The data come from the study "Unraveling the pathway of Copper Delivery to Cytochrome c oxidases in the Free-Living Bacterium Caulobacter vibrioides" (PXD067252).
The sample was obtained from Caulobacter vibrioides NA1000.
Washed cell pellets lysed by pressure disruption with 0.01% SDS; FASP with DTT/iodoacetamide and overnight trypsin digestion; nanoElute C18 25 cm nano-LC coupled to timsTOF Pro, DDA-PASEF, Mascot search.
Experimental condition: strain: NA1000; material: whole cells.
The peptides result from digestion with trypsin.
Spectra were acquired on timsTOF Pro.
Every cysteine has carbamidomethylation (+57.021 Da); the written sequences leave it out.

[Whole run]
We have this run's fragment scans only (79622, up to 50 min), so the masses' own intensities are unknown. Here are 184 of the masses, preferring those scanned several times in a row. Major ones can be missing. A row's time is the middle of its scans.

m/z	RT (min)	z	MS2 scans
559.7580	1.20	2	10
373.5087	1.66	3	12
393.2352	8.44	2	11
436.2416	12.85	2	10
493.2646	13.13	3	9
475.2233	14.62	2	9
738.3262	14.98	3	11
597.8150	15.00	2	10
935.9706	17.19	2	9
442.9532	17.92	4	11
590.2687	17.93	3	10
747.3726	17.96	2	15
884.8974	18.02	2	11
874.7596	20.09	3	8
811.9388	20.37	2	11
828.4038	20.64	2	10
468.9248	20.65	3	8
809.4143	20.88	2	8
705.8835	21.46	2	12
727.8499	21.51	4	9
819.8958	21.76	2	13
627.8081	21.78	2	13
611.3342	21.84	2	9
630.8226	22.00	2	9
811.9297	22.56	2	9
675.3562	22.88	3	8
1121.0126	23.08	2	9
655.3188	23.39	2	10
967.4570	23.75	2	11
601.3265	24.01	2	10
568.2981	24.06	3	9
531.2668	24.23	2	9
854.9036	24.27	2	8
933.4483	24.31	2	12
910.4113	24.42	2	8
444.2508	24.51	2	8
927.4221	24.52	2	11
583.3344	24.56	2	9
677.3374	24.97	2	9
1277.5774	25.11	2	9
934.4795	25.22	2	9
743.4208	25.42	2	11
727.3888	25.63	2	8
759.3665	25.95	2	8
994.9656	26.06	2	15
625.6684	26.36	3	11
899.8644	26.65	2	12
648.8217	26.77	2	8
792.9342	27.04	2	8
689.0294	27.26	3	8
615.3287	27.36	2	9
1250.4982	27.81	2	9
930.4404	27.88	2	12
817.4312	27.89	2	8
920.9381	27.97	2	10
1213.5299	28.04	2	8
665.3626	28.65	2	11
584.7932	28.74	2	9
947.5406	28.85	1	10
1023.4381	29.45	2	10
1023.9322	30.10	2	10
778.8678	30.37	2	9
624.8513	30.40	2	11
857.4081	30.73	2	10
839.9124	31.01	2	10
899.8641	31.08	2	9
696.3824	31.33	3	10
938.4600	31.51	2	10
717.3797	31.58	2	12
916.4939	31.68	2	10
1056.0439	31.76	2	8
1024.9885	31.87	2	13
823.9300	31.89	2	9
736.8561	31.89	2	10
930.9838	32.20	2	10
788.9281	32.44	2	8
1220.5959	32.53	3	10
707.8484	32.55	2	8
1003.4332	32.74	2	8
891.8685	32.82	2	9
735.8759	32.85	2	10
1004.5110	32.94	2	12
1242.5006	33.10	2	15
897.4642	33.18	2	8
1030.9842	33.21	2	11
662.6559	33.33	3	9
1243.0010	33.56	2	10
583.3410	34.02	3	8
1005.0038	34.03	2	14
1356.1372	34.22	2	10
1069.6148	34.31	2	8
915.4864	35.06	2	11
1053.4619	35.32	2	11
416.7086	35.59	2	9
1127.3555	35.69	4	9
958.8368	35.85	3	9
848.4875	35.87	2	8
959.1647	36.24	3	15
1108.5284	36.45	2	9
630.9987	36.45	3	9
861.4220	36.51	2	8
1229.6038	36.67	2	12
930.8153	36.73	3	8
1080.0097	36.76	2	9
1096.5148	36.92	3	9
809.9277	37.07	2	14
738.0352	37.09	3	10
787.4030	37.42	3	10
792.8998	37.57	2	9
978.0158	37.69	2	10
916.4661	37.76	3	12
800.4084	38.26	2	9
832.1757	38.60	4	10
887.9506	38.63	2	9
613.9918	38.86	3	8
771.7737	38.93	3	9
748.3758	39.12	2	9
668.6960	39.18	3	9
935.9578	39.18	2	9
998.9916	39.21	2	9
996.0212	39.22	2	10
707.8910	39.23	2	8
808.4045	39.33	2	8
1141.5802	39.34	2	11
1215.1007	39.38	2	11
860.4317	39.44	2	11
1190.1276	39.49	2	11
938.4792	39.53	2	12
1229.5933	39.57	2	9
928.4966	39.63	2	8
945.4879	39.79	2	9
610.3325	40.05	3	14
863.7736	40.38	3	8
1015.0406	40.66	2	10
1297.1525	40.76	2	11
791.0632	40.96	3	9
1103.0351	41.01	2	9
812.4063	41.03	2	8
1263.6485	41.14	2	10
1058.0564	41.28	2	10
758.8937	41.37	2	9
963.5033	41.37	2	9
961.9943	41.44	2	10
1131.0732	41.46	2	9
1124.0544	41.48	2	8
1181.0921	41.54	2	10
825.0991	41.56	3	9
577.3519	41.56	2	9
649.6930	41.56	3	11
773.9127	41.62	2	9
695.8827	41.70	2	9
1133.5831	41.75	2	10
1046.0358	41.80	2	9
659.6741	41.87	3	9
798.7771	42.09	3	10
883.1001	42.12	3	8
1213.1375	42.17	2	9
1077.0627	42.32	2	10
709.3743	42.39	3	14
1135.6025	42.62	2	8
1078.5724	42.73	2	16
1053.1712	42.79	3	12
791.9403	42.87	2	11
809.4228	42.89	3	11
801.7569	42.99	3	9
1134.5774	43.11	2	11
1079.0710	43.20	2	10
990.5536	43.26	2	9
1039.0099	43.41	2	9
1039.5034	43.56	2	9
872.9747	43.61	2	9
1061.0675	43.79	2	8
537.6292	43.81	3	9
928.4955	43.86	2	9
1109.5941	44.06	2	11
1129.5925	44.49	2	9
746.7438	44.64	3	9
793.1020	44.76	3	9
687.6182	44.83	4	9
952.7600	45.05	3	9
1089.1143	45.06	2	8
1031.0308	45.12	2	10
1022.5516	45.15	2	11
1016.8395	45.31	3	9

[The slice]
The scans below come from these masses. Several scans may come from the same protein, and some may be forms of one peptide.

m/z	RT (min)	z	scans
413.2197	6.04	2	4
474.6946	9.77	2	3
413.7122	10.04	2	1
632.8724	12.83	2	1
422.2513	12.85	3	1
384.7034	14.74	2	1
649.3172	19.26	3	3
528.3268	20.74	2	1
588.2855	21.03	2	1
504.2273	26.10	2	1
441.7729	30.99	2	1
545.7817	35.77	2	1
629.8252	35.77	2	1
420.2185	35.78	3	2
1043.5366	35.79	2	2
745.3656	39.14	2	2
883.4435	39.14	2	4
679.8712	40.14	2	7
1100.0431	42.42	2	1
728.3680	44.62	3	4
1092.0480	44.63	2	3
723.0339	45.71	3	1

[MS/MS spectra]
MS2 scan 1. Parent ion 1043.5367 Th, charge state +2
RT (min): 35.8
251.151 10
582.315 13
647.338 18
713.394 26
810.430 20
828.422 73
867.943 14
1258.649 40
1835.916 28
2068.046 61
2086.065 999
Top candidate: IHTFTIDPATGVWPTHHR
Match probability: 90%
Peaks accounted for: 2086.065 precursor; 828.422 b7; 1258.649 y11; 1835.916 y16; 713.394 b6; 810.430 b7-H2O; 647.338 y5; 867.943 y15++; 582.315 b5-H2O; 251.151 b2

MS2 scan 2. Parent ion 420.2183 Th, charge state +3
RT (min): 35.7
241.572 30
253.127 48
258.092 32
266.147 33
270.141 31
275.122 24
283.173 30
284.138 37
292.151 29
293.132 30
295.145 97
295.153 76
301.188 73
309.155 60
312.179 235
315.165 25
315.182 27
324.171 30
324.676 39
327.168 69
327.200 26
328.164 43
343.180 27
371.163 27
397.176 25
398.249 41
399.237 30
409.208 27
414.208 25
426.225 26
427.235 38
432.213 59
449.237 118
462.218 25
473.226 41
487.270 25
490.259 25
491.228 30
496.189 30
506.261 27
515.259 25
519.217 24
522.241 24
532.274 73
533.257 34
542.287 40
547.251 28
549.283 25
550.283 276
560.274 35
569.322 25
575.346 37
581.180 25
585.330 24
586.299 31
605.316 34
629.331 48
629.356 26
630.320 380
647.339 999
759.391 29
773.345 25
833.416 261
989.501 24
Top candidate: PATGVWPTHHR
Match probability: 99%
Peaks accounted for: 647.339 y5; 630.320 y5-NH3; 550.283 y4; 833.416 y6; 312.179 y2; 449.237 y3; 295.153 y2-NH3; 532.274 y4-H2O; 327.168 b4; 309.155 b4-H2O; 432.213 y3-NH3; 629.331 y5-H2O; 473.226 internal PTHH; 284.138 internal WP; 533.257 y4-NH3; 270.141 b3; 324.171 y5++; 315.165 y5-H2O++; 414.208 precursor-H2O+++; 989.501 y8

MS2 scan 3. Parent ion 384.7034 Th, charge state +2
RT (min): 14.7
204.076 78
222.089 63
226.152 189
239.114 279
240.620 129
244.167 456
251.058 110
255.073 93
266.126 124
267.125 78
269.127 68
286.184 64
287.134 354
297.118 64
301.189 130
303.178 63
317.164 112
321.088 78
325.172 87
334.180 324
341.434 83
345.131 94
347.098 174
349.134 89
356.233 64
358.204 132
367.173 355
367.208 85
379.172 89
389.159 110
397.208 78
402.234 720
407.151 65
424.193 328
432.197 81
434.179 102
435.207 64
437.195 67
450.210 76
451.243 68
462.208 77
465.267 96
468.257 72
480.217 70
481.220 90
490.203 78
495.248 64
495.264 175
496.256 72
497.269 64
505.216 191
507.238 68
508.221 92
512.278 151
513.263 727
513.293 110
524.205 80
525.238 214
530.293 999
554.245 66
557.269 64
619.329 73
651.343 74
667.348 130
Top candidate: THQTGPK
Match probability: 98%
Peaks accounted for: 530.293 y5; 513.263 y5-NH3; 402.234 y4; 244.167 y2; 367.173 b3; 287.134 internal QTG; 424.193 internal HQTG; 334.180 y6++; 239.114 b2; 525.238 b5; 512.278 y5-H2O; 301.189 y3; 667.348 y6; 266.126 internal HQ; 508.221 b5-NH3; 325.172 y6-H2O++; 450.210 b4-H2O; 269.127 internal QTG-H2O; 507.238 b5-H2O

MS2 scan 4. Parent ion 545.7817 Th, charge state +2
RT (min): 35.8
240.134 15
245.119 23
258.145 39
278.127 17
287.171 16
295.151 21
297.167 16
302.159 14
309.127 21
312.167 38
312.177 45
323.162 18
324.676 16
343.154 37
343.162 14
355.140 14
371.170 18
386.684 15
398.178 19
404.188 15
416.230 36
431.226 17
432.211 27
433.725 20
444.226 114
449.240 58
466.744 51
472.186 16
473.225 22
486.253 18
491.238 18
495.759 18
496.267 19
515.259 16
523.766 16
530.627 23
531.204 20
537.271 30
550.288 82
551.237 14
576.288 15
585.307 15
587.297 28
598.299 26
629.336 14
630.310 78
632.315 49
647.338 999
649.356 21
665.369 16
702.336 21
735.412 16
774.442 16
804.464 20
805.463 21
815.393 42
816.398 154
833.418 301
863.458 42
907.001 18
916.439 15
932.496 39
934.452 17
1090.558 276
Against scan 2, this peptide measures about 168.08 Da lighter. The peaks in common include scan 2's y2, y3, y4, y5 and y6.
Top candidate: TGVWPTHHR
Match probability: 99%
Peaks accounted for: 647.338 y5; 833.418 y6; 1090.558 precursor; 816.398 y6-NH3; 444.226 b4; 550.288 y4; 630.310 y5-NH3; 449.240 y3; 466.744 y7++; 312.177 y2; 815.393 y6-H2O; 932.496 y7; 258.145 b3; 416.230 a4; 537.271 precursor-NH3++; 432.211 y3-NH3; 473.225 internal PTHH; 295.151 y2-NH3; 486.253 y8-H2O++; 431.226 y3-H2O; 916.439 b8; 240.134 b3-H2O; 629.336 y5-H2O

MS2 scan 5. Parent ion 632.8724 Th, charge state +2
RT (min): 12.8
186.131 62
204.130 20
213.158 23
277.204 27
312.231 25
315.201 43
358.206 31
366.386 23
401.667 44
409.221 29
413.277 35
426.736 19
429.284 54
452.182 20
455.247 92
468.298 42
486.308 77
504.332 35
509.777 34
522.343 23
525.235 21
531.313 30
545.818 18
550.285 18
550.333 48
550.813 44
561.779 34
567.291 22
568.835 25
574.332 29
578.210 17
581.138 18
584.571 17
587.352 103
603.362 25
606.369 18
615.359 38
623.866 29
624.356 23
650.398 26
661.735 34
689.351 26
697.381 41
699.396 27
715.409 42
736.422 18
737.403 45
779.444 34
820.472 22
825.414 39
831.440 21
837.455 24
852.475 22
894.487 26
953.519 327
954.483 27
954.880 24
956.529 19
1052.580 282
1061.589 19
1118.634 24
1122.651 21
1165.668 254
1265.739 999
Top candidate: VLVTHQTGPKGK
Match probability: 99%
Peaks accounted for: 953.519 y9; 1052.580 y10; 1165.668 y11; 587.352 y6; 486.308 y5; 429.284 y4; 550.333 b5; 550.813 b11-H2O++; 315.201 y3-NH3; 715.409 y7; 413.277 b4; 779.444 b7; 358.206 y7++; 531.313 b10++; 623.866 precursor-H2O++; 574.332 y11-H2O++; 312.231 b3; 1118.634 b11; 213.158 b2; 522.343 a5; 624.356 precursor-NH3++; 852.475 y8; 204.130 y2; 426.736 y8++

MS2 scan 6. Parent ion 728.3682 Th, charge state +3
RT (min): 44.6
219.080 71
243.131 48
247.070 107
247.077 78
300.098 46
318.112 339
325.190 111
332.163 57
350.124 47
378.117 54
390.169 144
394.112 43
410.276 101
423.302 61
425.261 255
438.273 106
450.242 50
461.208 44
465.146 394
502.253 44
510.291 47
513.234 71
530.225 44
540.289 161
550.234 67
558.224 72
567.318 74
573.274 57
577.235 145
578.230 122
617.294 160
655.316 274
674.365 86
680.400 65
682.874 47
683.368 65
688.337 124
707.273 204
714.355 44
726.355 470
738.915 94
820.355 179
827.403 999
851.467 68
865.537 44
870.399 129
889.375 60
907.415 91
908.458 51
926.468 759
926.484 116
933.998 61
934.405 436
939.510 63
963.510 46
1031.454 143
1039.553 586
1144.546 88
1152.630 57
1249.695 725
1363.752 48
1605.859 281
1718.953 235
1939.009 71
Top candidate: DMAM(+15.99)LEINPLIVTADDHLR
Match probability: 99%
Peaks accounted for: 827.403 y7; 926.468 y8; 1249.695 y11; 1039.553 y9; 726.355 y6; 934.405 b8; 465.146 b4; 318.112 b3; 1605.859 y14; 655.316 y5; 425.261 y3; 1718.953 y15; 707.273 b6; 820.355 b7; 540.289 y4; 390.169 internal M(+15.99)LE; 1031.454 b9; 870.399 b8-CH4SO; 578.230 b5; 438.273 internal INPL; 738.915 y13++; 1144.546 b10; 247.077 b2; 219.080 a2; 851.467 y15-NH3++; 550.234 a5; 332.163 internal AM(+15.99)L; 1152.630 y10; 908.458 y8-H2O; 1363.752 y12; 350.124 internal MAM(+15.99); 300.098 b3-H2O; 461.208 internal AM(+15.99)LE

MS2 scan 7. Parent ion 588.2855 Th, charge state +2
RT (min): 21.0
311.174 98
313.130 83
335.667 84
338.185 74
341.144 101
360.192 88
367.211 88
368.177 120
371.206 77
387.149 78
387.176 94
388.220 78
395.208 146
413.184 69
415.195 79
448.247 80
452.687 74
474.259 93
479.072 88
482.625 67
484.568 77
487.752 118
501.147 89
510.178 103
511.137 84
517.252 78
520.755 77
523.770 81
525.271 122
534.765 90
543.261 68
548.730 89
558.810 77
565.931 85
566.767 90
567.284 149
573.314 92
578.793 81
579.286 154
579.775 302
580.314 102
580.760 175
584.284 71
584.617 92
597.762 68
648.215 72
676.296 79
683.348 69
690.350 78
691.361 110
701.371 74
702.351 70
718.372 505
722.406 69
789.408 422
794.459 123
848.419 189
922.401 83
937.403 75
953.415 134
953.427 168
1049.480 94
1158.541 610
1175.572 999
Top candidate: unknown

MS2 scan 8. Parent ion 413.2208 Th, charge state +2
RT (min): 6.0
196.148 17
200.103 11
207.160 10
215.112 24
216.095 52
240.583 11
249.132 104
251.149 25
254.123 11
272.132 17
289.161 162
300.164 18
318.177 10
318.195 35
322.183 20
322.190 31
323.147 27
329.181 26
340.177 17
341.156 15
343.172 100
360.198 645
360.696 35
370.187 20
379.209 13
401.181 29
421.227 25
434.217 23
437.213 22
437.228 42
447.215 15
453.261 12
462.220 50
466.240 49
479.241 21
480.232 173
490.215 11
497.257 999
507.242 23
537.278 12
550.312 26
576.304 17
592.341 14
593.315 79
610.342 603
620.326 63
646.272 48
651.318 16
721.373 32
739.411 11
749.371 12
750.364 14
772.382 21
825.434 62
Top candidate: SQIHAGGR
Match probability: 99%
Peaks accounted for: 497.257 y5; 360.198 y4; 610.342 y6; 480.232 y5-NH3; 289.161 y3; 249.132 y5++; 343.172 y4-NH3; 593.315 y6-NH3; 825.434 precursor; 216.095 b2; 466.240 b4; 721.373 y7-NH3; 323.147 internal HAGG; 329.181 b3; 251.149 internal IH; 215.112 y2-NH3; 272.132 y3-NH3; 651.318 b7; 379.209 internal QIH; 537.278 b5

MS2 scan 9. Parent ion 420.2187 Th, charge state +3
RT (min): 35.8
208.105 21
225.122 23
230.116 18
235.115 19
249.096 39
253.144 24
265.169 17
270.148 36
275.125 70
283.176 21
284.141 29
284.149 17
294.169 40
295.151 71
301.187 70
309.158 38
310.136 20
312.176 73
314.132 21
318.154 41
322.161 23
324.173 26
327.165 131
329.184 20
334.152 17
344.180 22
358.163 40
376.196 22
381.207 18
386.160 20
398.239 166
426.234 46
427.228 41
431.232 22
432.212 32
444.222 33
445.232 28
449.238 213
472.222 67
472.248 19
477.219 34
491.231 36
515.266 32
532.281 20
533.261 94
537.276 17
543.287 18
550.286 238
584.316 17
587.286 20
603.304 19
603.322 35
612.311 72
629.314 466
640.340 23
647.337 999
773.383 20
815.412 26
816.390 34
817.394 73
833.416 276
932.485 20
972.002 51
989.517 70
Same precursor as scan 2 and at about the same time. Shared peaks include scan 2's b4, y2, y3, y4, y5, y5++, y6 and y8.
Top candidate: PATGVWPTHHR
Match probability: 99%
Peaks accounted for: 647.337 y5; 833.416 y6; 550.286 y4; 449.238 y3; 398.239 a5; 327.165 b4; 533.261 y4-NH3; 312.176 y2; 612.311 b6; 295.151 y2-NH3; 275.125 internal HH; 989.517 y8; 426.234 b5; 294.169 y2-H2O; 309.158 b4-H2O; 270.148 b3; 816.390 y6-NH3; 444.222 internal TGVW; 432.212 y3-NH3; 284.141 internal WP; 815.412 y6-H2O; 324.173 y5++; 225.122 y3++; 532.281 y4-H2O; 329.184 internal ATGV; 932.485 y7; 230.116 internal ATG; 537.276 y9-NH3++; 584.316 a6

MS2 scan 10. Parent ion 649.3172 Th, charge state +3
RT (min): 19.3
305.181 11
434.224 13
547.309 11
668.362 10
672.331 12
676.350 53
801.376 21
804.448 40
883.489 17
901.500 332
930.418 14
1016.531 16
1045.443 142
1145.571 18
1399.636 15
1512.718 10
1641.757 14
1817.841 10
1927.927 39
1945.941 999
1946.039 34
Top candidate: ALRDESEEDPKEIEASK
Match probability: 99%
Peaks accounted for: 1945.941 precursor; 901.500 y8; 1045.443 b9; 676.350 y6; 804.448 y7; 801.376 b7; 1145.571 y10; 883.489 y8-H2O; 1016.531 y9; 1399.636 b12; 930.418 b8; 1641.757 b14; 434.224 y4; 672.331 b6; 547.309 y5; 305.181 y3; 668.362 internal PKEIEA; 1512.718 b13

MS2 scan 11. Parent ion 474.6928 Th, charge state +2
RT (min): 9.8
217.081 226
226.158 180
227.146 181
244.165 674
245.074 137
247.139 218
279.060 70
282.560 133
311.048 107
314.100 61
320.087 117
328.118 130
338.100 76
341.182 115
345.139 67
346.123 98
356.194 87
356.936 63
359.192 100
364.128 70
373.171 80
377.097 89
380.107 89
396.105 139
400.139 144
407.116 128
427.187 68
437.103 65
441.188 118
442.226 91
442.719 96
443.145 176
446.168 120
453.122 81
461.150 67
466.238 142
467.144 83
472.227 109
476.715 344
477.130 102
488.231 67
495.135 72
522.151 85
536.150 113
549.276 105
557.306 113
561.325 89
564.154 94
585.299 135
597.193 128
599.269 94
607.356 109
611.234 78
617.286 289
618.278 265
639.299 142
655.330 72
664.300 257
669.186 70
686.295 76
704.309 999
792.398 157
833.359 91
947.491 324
Top candidate: DESEEDPK
Match probability: 99%
Peaks accounted for: 704.309 y6; 244.165 y2; 617.286 y5; 217.081 a2; 443.145 b4-H2O; 245.074 b2; 341.182 y3-H2O; 359.192 y3; 346.123 internal ESE; 599.269 y5-H2O; 833.359 y7; 686.295 y6-H2O; 461.150 b4; 488.231 y4; 314.100 b3-H2O

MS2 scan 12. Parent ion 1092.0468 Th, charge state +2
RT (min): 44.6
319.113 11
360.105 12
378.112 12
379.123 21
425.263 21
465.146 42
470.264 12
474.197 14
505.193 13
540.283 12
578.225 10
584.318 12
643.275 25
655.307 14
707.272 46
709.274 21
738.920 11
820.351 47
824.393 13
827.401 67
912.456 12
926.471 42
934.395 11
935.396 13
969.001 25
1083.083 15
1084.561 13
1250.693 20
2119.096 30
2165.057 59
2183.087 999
The same neutral mass as scan 6, at another charge and at about the same time. Shared peaks include that scan's b7, b8, y3, y4, y5, y7, y8 and y13++.
Top candidate: DMAM(+15.99)LEINPLIVTADDHLR
Match probability: 90%
Not ruled out: DM(+15.99)AMLEINPLIVTADDHLR (prob. 10%)
The site of the modification is ambiguous.
Peaks accounted for (best match): 2183.087 precursor; 827.401 y7; 820.351 b7; 707.272 b6; 465.146 b4; 926.471 y8; 643.275 b6-CH4SO; 969.001 y17++; 425.263 y3; 655.307 y5; 935.396 b8 13C; 540.283 y4; 738.920 y13++; 934.395 b8; 578.225 b5

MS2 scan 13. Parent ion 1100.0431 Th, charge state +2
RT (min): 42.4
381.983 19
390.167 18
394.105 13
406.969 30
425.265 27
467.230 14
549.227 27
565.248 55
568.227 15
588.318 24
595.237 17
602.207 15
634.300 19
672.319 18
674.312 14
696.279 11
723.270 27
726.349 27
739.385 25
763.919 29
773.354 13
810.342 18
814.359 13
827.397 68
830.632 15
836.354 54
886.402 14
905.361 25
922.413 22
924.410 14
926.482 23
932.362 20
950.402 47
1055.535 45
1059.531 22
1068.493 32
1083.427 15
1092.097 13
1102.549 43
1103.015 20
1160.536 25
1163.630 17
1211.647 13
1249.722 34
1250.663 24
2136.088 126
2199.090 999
Against scan 6, the neutral mass is about 15.99 Da heavier. Shared peaks include scan 6's y3, y6, y7 and y8. Moved by the same mass: that scan's b6 to 723.270, b7 to 836.354, b8 to 950.402, b10 to 1160.536.
Top candidate: DM(+15.99)AM(+15.99)LEINPLIVTADDHLR
Match probability: 90%
Peaks accounted for: 2199.090 precursor; 827.397 y7; 836.354 b7; 950.402 b8; 723.270 b6; 425.265 y3; 726.349 y6; 1160.536 b10; 926.482 y8; 886.402 b8-CH4SO

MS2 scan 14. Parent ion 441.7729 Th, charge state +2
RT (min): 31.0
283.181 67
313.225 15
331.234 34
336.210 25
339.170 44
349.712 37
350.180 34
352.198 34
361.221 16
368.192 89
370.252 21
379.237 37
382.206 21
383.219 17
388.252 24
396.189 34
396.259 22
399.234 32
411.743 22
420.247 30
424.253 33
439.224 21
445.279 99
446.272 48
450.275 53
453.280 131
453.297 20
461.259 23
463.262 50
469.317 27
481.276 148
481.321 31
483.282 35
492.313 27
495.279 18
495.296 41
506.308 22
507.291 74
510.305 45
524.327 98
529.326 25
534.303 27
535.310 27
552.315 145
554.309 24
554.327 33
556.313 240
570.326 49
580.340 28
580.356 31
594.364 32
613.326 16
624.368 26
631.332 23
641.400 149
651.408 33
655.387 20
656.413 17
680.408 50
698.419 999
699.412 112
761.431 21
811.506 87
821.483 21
Top candidate: ALGLT(-18.01)GGLAK
Match probability: 90%
Peaks accounted for: 698.419 y8; 641.400 y7; 552.315 b7; 445.279 y5; 811.506 y9; 680.408 y8-H2O; 510.305 y6-H2O; 495.296 b6; 349.712 y8++; 331.234 y3; 534.303 b7-H2O; 624.368 y7-NH3; 388.252 y4; 313.225 y3-H2O

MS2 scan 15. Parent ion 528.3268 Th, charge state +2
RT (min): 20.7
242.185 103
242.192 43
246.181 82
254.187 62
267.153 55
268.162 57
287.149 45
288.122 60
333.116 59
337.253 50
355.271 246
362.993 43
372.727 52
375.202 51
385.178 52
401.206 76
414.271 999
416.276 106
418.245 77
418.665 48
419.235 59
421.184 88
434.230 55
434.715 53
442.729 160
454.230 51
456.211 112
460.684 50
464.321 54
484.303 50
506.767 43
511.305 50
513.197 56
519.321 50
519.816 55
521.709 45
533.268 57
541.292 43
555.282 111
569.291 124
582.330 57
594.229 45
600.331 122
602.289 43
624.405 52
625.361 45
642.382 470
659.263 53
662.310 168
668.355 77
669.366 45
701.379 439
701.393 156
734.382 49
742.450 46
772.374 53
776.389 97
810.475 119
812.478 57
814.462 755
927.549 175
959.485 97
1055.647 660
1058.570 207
Top candidate: KIITADPAVK
Match probability: 99%
Peaks accounted for: 414.271 y4; 814.462 y8; 1055.647 precursor; 642.382 b6; 701.379 y7; 355.271 b3; 927.549 y9; 600.331 y6; 810.475 b8; 242.185 b2; 246.181 y2; 401.206 internal ITAD; 582.330 y6-H2O; 519.816 precursor-NH3++; 337.253 b3-H2O; 519.321 precursor-H2O++; 625.361 b6-NH3

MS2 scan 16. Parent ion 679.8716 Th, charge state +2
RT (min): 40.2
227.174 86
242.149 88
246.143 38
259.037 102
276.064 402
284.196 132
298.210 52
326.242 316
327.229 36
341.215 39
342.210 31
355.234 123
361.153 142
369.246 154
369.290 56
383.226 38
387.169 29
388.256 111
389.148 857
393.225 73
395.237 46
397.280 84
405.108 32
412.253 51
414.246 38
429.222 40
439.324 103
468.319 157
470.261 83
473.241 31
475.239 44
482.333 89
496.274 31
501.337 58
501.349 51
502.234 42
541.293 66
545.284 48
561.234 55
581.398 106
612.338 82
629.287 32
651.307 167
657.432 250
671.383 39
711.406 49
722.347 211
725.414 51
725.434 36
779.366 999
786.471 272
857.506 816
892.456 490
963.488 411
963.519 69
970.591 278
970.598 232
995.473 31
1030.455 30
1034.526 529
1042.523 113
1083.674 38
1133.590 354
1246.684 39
Top candidate: CDIIAEGVIAAVK
Match probability: 99%
Peaks accounted for: 389.148 b3; 857.506 y9; 276.064 b2; 970.591 y10; 786.471 y8; 657.432 y7; 361.153 a3; 284.196 internal VIA; 355.234 internal VIAA; 1042.523 b10; 388.256 y4; 242.149 internal AAV; 501.337 y5; 298.210 internal IIA; 502.234 b4; 341.215 internal GVIA; 1083.674 y11

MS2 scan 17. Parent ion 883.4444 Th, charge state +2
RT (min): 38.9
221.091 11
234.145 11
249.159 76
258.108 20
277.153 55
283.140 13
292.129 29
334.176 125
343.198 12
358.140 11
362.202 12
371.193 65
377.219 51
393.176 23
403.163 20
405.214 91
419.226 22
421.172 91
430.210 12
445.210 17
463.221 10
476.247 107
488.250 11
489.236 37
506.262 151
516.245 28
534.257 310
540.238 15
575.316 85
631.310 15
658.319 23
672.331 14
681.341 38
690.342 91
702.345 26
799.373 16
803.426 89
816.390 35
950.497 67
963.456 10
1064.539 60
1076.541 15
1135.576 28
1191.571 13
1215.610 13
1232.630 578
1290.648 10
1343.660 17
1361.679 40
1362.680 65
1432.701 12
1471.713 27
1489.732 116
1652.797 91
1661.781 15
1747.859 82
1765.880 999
Top candidate: LYGAEPANFLDVGGGASK
Match probability: 99%
Peaks accounted for: 1765.880 precursor; 1232.630 y13; 534.257 b5; 506.262 a5; 334.176 b3; 1489.732 y16; 476.247 y6; 690.342 y8; 405.214 b4; 1652.797 y17; 421.172 internal YGAE; 803.426 y9; 575.316 y7; 249.159 a2; 950.497 y10; 1362.680 y14 13C; 1064.539 y11; 277.153 b2; 377.219 a4; 1361.679 y14; 681.341 y14++; 816.390 b8; 292.129 internal YGA; 516.245 b5-H2O; 1135.576 y12; 1471.713 y16-H2O; 702.345 b7; 658.319 internal PANFLD; 419.226 y5; 258.108 internal GAE; 1343.660 y14-H2O; 1076.541 b10; 631.310 b6; 672.331 y8-H2O; 283.140 internal PAN; 1191.571 b11; 1215.610 y13-NH3; 1432.701 y15; 430.210 internal PANF; 362.202 y4; 234.145 y2; 221.091 internal YG; 963.456 b9; 1290.648 b12

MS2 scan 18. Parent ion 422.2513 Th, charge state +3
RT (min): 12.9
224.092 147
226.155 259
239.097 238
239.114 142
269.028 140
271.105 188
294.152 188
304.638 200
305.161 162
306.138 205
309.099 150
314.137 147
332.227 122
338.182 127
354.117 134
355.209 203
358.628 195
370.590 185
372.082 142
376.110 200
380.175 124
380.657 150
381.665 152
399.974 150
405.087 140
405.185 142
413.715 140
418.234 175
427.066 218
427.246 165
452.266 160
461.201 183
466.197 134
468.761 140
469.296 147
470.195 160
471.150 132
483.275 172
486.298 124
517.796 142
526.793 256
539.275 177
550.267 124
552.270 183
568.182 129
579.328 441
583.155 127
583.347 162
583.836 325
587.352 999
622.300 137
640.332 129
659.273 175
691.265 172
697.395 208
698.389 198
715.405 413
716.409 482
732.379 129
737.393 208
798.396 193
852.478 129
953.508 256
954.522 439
Same neutral mass as scan 5, at another charge and at about the same time. The peaks in common include that scan's y5, y6, y7, y8 and y9.
Top candidate: VLVTHQTGPKGK
Match probability: 99%
Peaks accounted for: 587.352 y6; 715.405 y7; 526.793 y10++; 953.508 y9; 697.395 y7-H2O; 698.389 y7-NH3; 583.347 y11++; 517.796 y10-H2O++; 852.478 y8; 338.182 internal VTH; 486.298 y5; 332.227 y3

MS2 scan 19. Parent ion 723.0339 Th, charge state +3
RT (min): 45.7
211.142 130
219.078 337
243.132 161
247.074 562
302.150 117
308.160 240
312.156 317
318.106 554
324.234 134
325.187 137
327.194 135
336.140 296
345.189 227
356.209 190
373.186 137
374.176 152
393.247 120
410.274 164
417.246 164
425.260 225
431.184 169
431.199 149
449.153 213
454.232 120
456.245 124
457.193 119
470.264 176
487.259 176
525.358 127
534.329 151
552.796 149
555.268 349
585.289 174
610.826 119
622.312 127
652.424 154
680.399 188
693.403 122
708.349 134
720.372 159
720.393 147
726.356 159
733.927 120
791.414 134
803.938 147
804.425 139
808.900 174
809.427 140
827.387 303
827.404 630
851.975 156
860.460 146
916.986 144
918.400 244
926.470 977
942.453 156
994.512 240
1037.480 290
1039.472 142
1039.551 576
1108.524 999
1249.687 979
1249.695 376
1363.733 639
Against scan 12, this peptide measures about 16.00 Da lighter. Shared peaks include that scan's y3, y7 and y8. Shifted by that mass: scan 12's b4 to 449.153, b8 to 918.400.
Top candidate: DMAMLEINPLIVTADDHLR
Match probability: 99%
Peaks accounted for: 1249.687 y11; 926.470 y8; 1363.733 y12; 827.404 y7; 1039.551 y9; 247.074 b2; 318.106 b3; 219.078 a2; 918.400 b8; 425.260 y3; 449.153 b4; 487.259 internal MLEI; 243.132 internal LE; 726.356 y6; 374.176 internal MLE; 916.986 y16-NH3++; 325.187 internal INP; 708.349 y6-H2O; 211.142 internal PL; 454.232 internal EINP

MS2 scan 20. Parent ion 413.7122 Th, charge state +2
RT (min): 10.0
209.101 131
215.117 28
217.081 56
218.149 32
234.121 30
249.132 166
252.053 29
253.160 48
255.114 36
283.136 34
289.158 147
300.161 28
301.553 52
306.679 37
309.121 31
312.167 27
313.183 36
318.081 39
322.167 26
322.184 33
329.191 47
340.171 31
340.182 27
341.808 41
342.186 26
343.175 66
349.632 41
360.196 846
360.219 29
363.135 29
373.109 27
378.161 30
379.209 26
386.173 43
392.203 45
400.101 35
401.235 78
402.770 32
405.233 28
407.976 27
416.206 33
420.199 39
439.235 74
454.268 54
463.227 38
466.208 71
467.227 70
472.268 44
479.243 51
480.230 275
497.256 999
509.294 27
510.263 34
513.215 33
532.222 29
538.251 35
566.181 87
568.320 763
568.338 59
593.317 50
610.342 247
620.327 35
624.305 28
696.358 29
Against scan 8, this peptide measures about 0.98 Da heavier. The peaks in common include scan 8's y3, y4, y5, y5++ and y6. Shifted by that mass: scan 8's b2 to 217.081, b4 to 467.227.
Top candidate: SQ(+0.98)IHAGGR
Match probability: 95%
Peaks accounted for: 497.256 y5; 360.196 y4; 480.230 y5-NH3; 610.342 y6; 249.132 y5++; 289.158 y3; 209.101 internal HA; 467.227 b4; 343.175 y4-NH3; 217.081 b2; 593.317 y6-NH3; 322.184 internal IHA; 234.121 b4++; 215.117 y2-NH3; 342.186 y4-H2O; 379.209 internal IHAG

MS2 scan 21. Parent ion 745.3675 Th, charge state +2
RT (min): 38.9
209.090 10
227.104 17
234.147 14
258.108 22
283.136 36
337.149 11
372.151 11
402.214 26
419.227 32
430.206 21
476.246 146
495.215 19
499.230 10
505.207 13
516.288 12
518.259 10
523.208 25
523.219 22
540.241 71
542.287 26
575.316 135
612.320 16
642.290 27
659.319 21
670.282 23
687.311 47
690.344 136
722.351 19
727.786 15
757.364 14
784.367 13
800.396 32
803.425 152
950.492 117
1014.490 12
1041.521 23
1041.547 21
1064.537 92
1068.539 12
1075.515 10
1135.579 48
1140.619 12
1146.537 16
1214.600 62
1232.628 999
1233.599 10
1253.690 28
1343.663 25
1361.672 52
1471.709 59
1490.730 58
Compared with scan 17, the neutral mass is about 276.15 Da lighter. Recurring here: scan 17's y7, y8, y9, y10, y11, y12, y13 and y14. Shifted by that mass: scan 17's b5 to 258.108 (b3 here), b8 to 540.241 (b6 here), b9 to 687.311 (b7 here), b10 to 800.396 (b8 here), b12 to 1014.490 (b10 here).
Top candidate: GAEPANFLDVGGGASK
Match probability: 99%
Peaks accounted for: 1232.628 y13; 803.425 y9; 476.246 y6; 690.344 y8; 575.316 y7; 950.492 y10; 1064.537 y11; 540.241 b6; 1361.672 y14; 1135.579 y12; 687.311 b7; 800.396 b8; 419.227 y5; 402.214 y9++; 1343.663 y14-H2O; 670.282 b7-NH3; 258.108 b3; 523.219 b6-NH3; 659.319 a7; 430.206 internal PANF; 227.104 internal EP; 234.147 y2; 1014.490 b10; 337.149 b4-H2O; 209.090 internal EP-H2O

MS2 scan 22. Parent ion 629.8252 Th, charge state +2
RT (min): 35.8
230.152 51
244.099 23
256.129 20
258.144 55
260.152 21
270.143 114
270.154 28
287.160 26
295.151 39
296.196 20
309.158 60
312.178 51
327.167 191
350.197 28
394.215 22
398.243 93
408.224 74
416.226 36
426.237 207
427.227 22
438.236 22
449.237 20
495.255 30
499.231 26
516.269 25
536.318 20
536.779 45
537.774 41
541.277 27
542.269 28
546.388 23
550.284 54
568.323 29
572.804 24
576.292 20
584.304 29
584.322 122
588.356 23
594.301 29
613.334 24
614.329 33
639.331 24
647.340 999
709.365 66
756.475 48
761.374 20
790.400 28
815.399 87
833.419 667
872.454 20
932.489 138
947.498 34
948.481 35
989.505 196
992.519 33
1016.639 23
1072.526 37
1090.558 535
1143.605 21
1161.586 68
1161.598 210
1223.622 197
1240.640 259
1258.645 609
Same neutral mass as scan 9, in a different charge state and at about the same time. Shared peaks include that scan's b5, y2, y3, y4, y5, y6, y7 and y8.
Top candidate: PATGVWPTHHR
Match probability: 99%
Peaks accounted for: 647.340 y5; 833.419 y6; 1258.645 precursor; 1090.558 y9; 426.237 b5; 989.505 y8; 327.167 b4; 932.489 y7; 270.143 b3; 398.243 a5; 815.399 y6-H2O; 408.224 b5-H2O; 1161.586 y10; 709.365 b7; 309.158 b4-H2O; 258.144 internal TGV; 550.284 y4; 312.178 y2; 536.779 y9-H2O++; 295.151 y2-NH3; 1072.526 y9-H2O; 495.255 y8++; 594.301 b6-H2O; 449.237 y3

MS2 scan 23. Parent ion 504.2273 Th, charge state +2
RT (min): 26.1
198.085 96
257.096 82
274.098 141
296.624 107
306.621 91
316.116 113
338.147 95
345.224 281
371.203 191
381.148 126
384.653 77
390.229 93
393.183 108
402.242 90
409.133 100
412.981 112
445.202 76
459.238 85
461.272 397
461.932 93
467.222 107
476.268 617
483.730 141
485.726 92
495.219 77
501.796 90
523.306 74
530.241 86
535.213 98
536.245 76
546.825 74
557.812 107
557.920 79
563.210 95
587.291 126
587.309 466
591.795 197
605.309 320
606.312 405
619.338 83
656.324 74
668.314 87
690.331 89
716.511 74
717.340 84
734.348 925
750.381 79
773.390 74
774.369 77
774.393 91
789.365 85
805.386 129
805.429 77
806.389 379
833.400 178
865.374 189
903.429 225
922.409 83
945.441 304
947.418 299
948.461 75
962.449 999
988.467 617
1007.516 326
Top candidate: SN(+0.98)AEEMLGR
Match probability: 98%
Peaks accounted for: 734.348 y6; 476.268 y4; 605.309 y5; 345.224 y3; 274.098 b3; 805.386 y7; 587.291 y5-H2O; 316.116 internal N(+0.98)AE; 459.238 y4-NH3; 495.219 precursor-H2O++

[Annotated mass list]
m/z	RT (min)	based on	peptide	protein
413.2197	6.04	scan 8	SQIHAGGR	sucC
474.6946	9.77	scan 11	DESEEDPK	sucC
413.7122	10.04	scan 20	SQ(+0.98)IHAGGR	sucC
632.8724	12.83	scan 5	VLVTHQTGPKGK	sucC
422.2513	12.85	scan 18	VLVTHQTGPKGK	sucC
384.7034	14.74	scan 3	THQTGPK	sucC
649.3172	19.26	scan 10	ALRDESEEDPKEIEASK	sucC
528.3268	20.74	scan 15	KIITADPAVK	sucC
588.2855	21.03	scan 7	unlabelled	-
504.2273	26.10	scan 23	SN(+0.98)AEEMLGR	sucC
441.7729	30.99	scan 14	ALGLT(-18.01)GGLAK	sucC
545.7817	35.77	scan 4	TGVWPTHHR	sucC
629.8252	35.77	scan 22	PATGVWPTHHR	sucC
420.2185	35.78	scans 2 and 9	PATGVWPTHHR	sucC
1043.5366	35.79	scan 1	IHTFTIDPATGVWPTHHR	sucC
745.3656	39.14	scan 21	GAEPANFLDVGGGASK	sucC
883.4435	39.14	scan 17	LYGAEPANFLDVGGGASK	sucC
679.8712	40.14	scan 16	CDIIAEGVIAAVK	sucC
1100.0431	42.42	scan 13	DM(+15.99)AM(+15.99)LEINPLIVTADDHLR	sucC
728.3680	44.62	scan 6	DMAM(+15.99)LEINPLIVTADDHLR	sucC
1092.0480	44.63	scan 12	DMAM(+15.99)LEINPLIVTADDHLR (site uncertain)	sucC
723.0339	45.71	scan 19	DMAMLEINPLIVTADDHLR	sucC

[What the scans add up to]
- Scans 1, 2, 3, 4, 5, 6, 8, 9, 10, 11, 12, 13, 14, 15, 16, 17, 18, 19, 20, 21, 22 and 23: 15 peptides of Succinate--CoA ligase [ADP-forming] subunit beta (sucC, B8GYZ1). These scans cover residues 47-54, 81-101, 154-171, 176-185, 202-220, 241-257, 288-305, 313-322 and 335-347 of its 399 residues.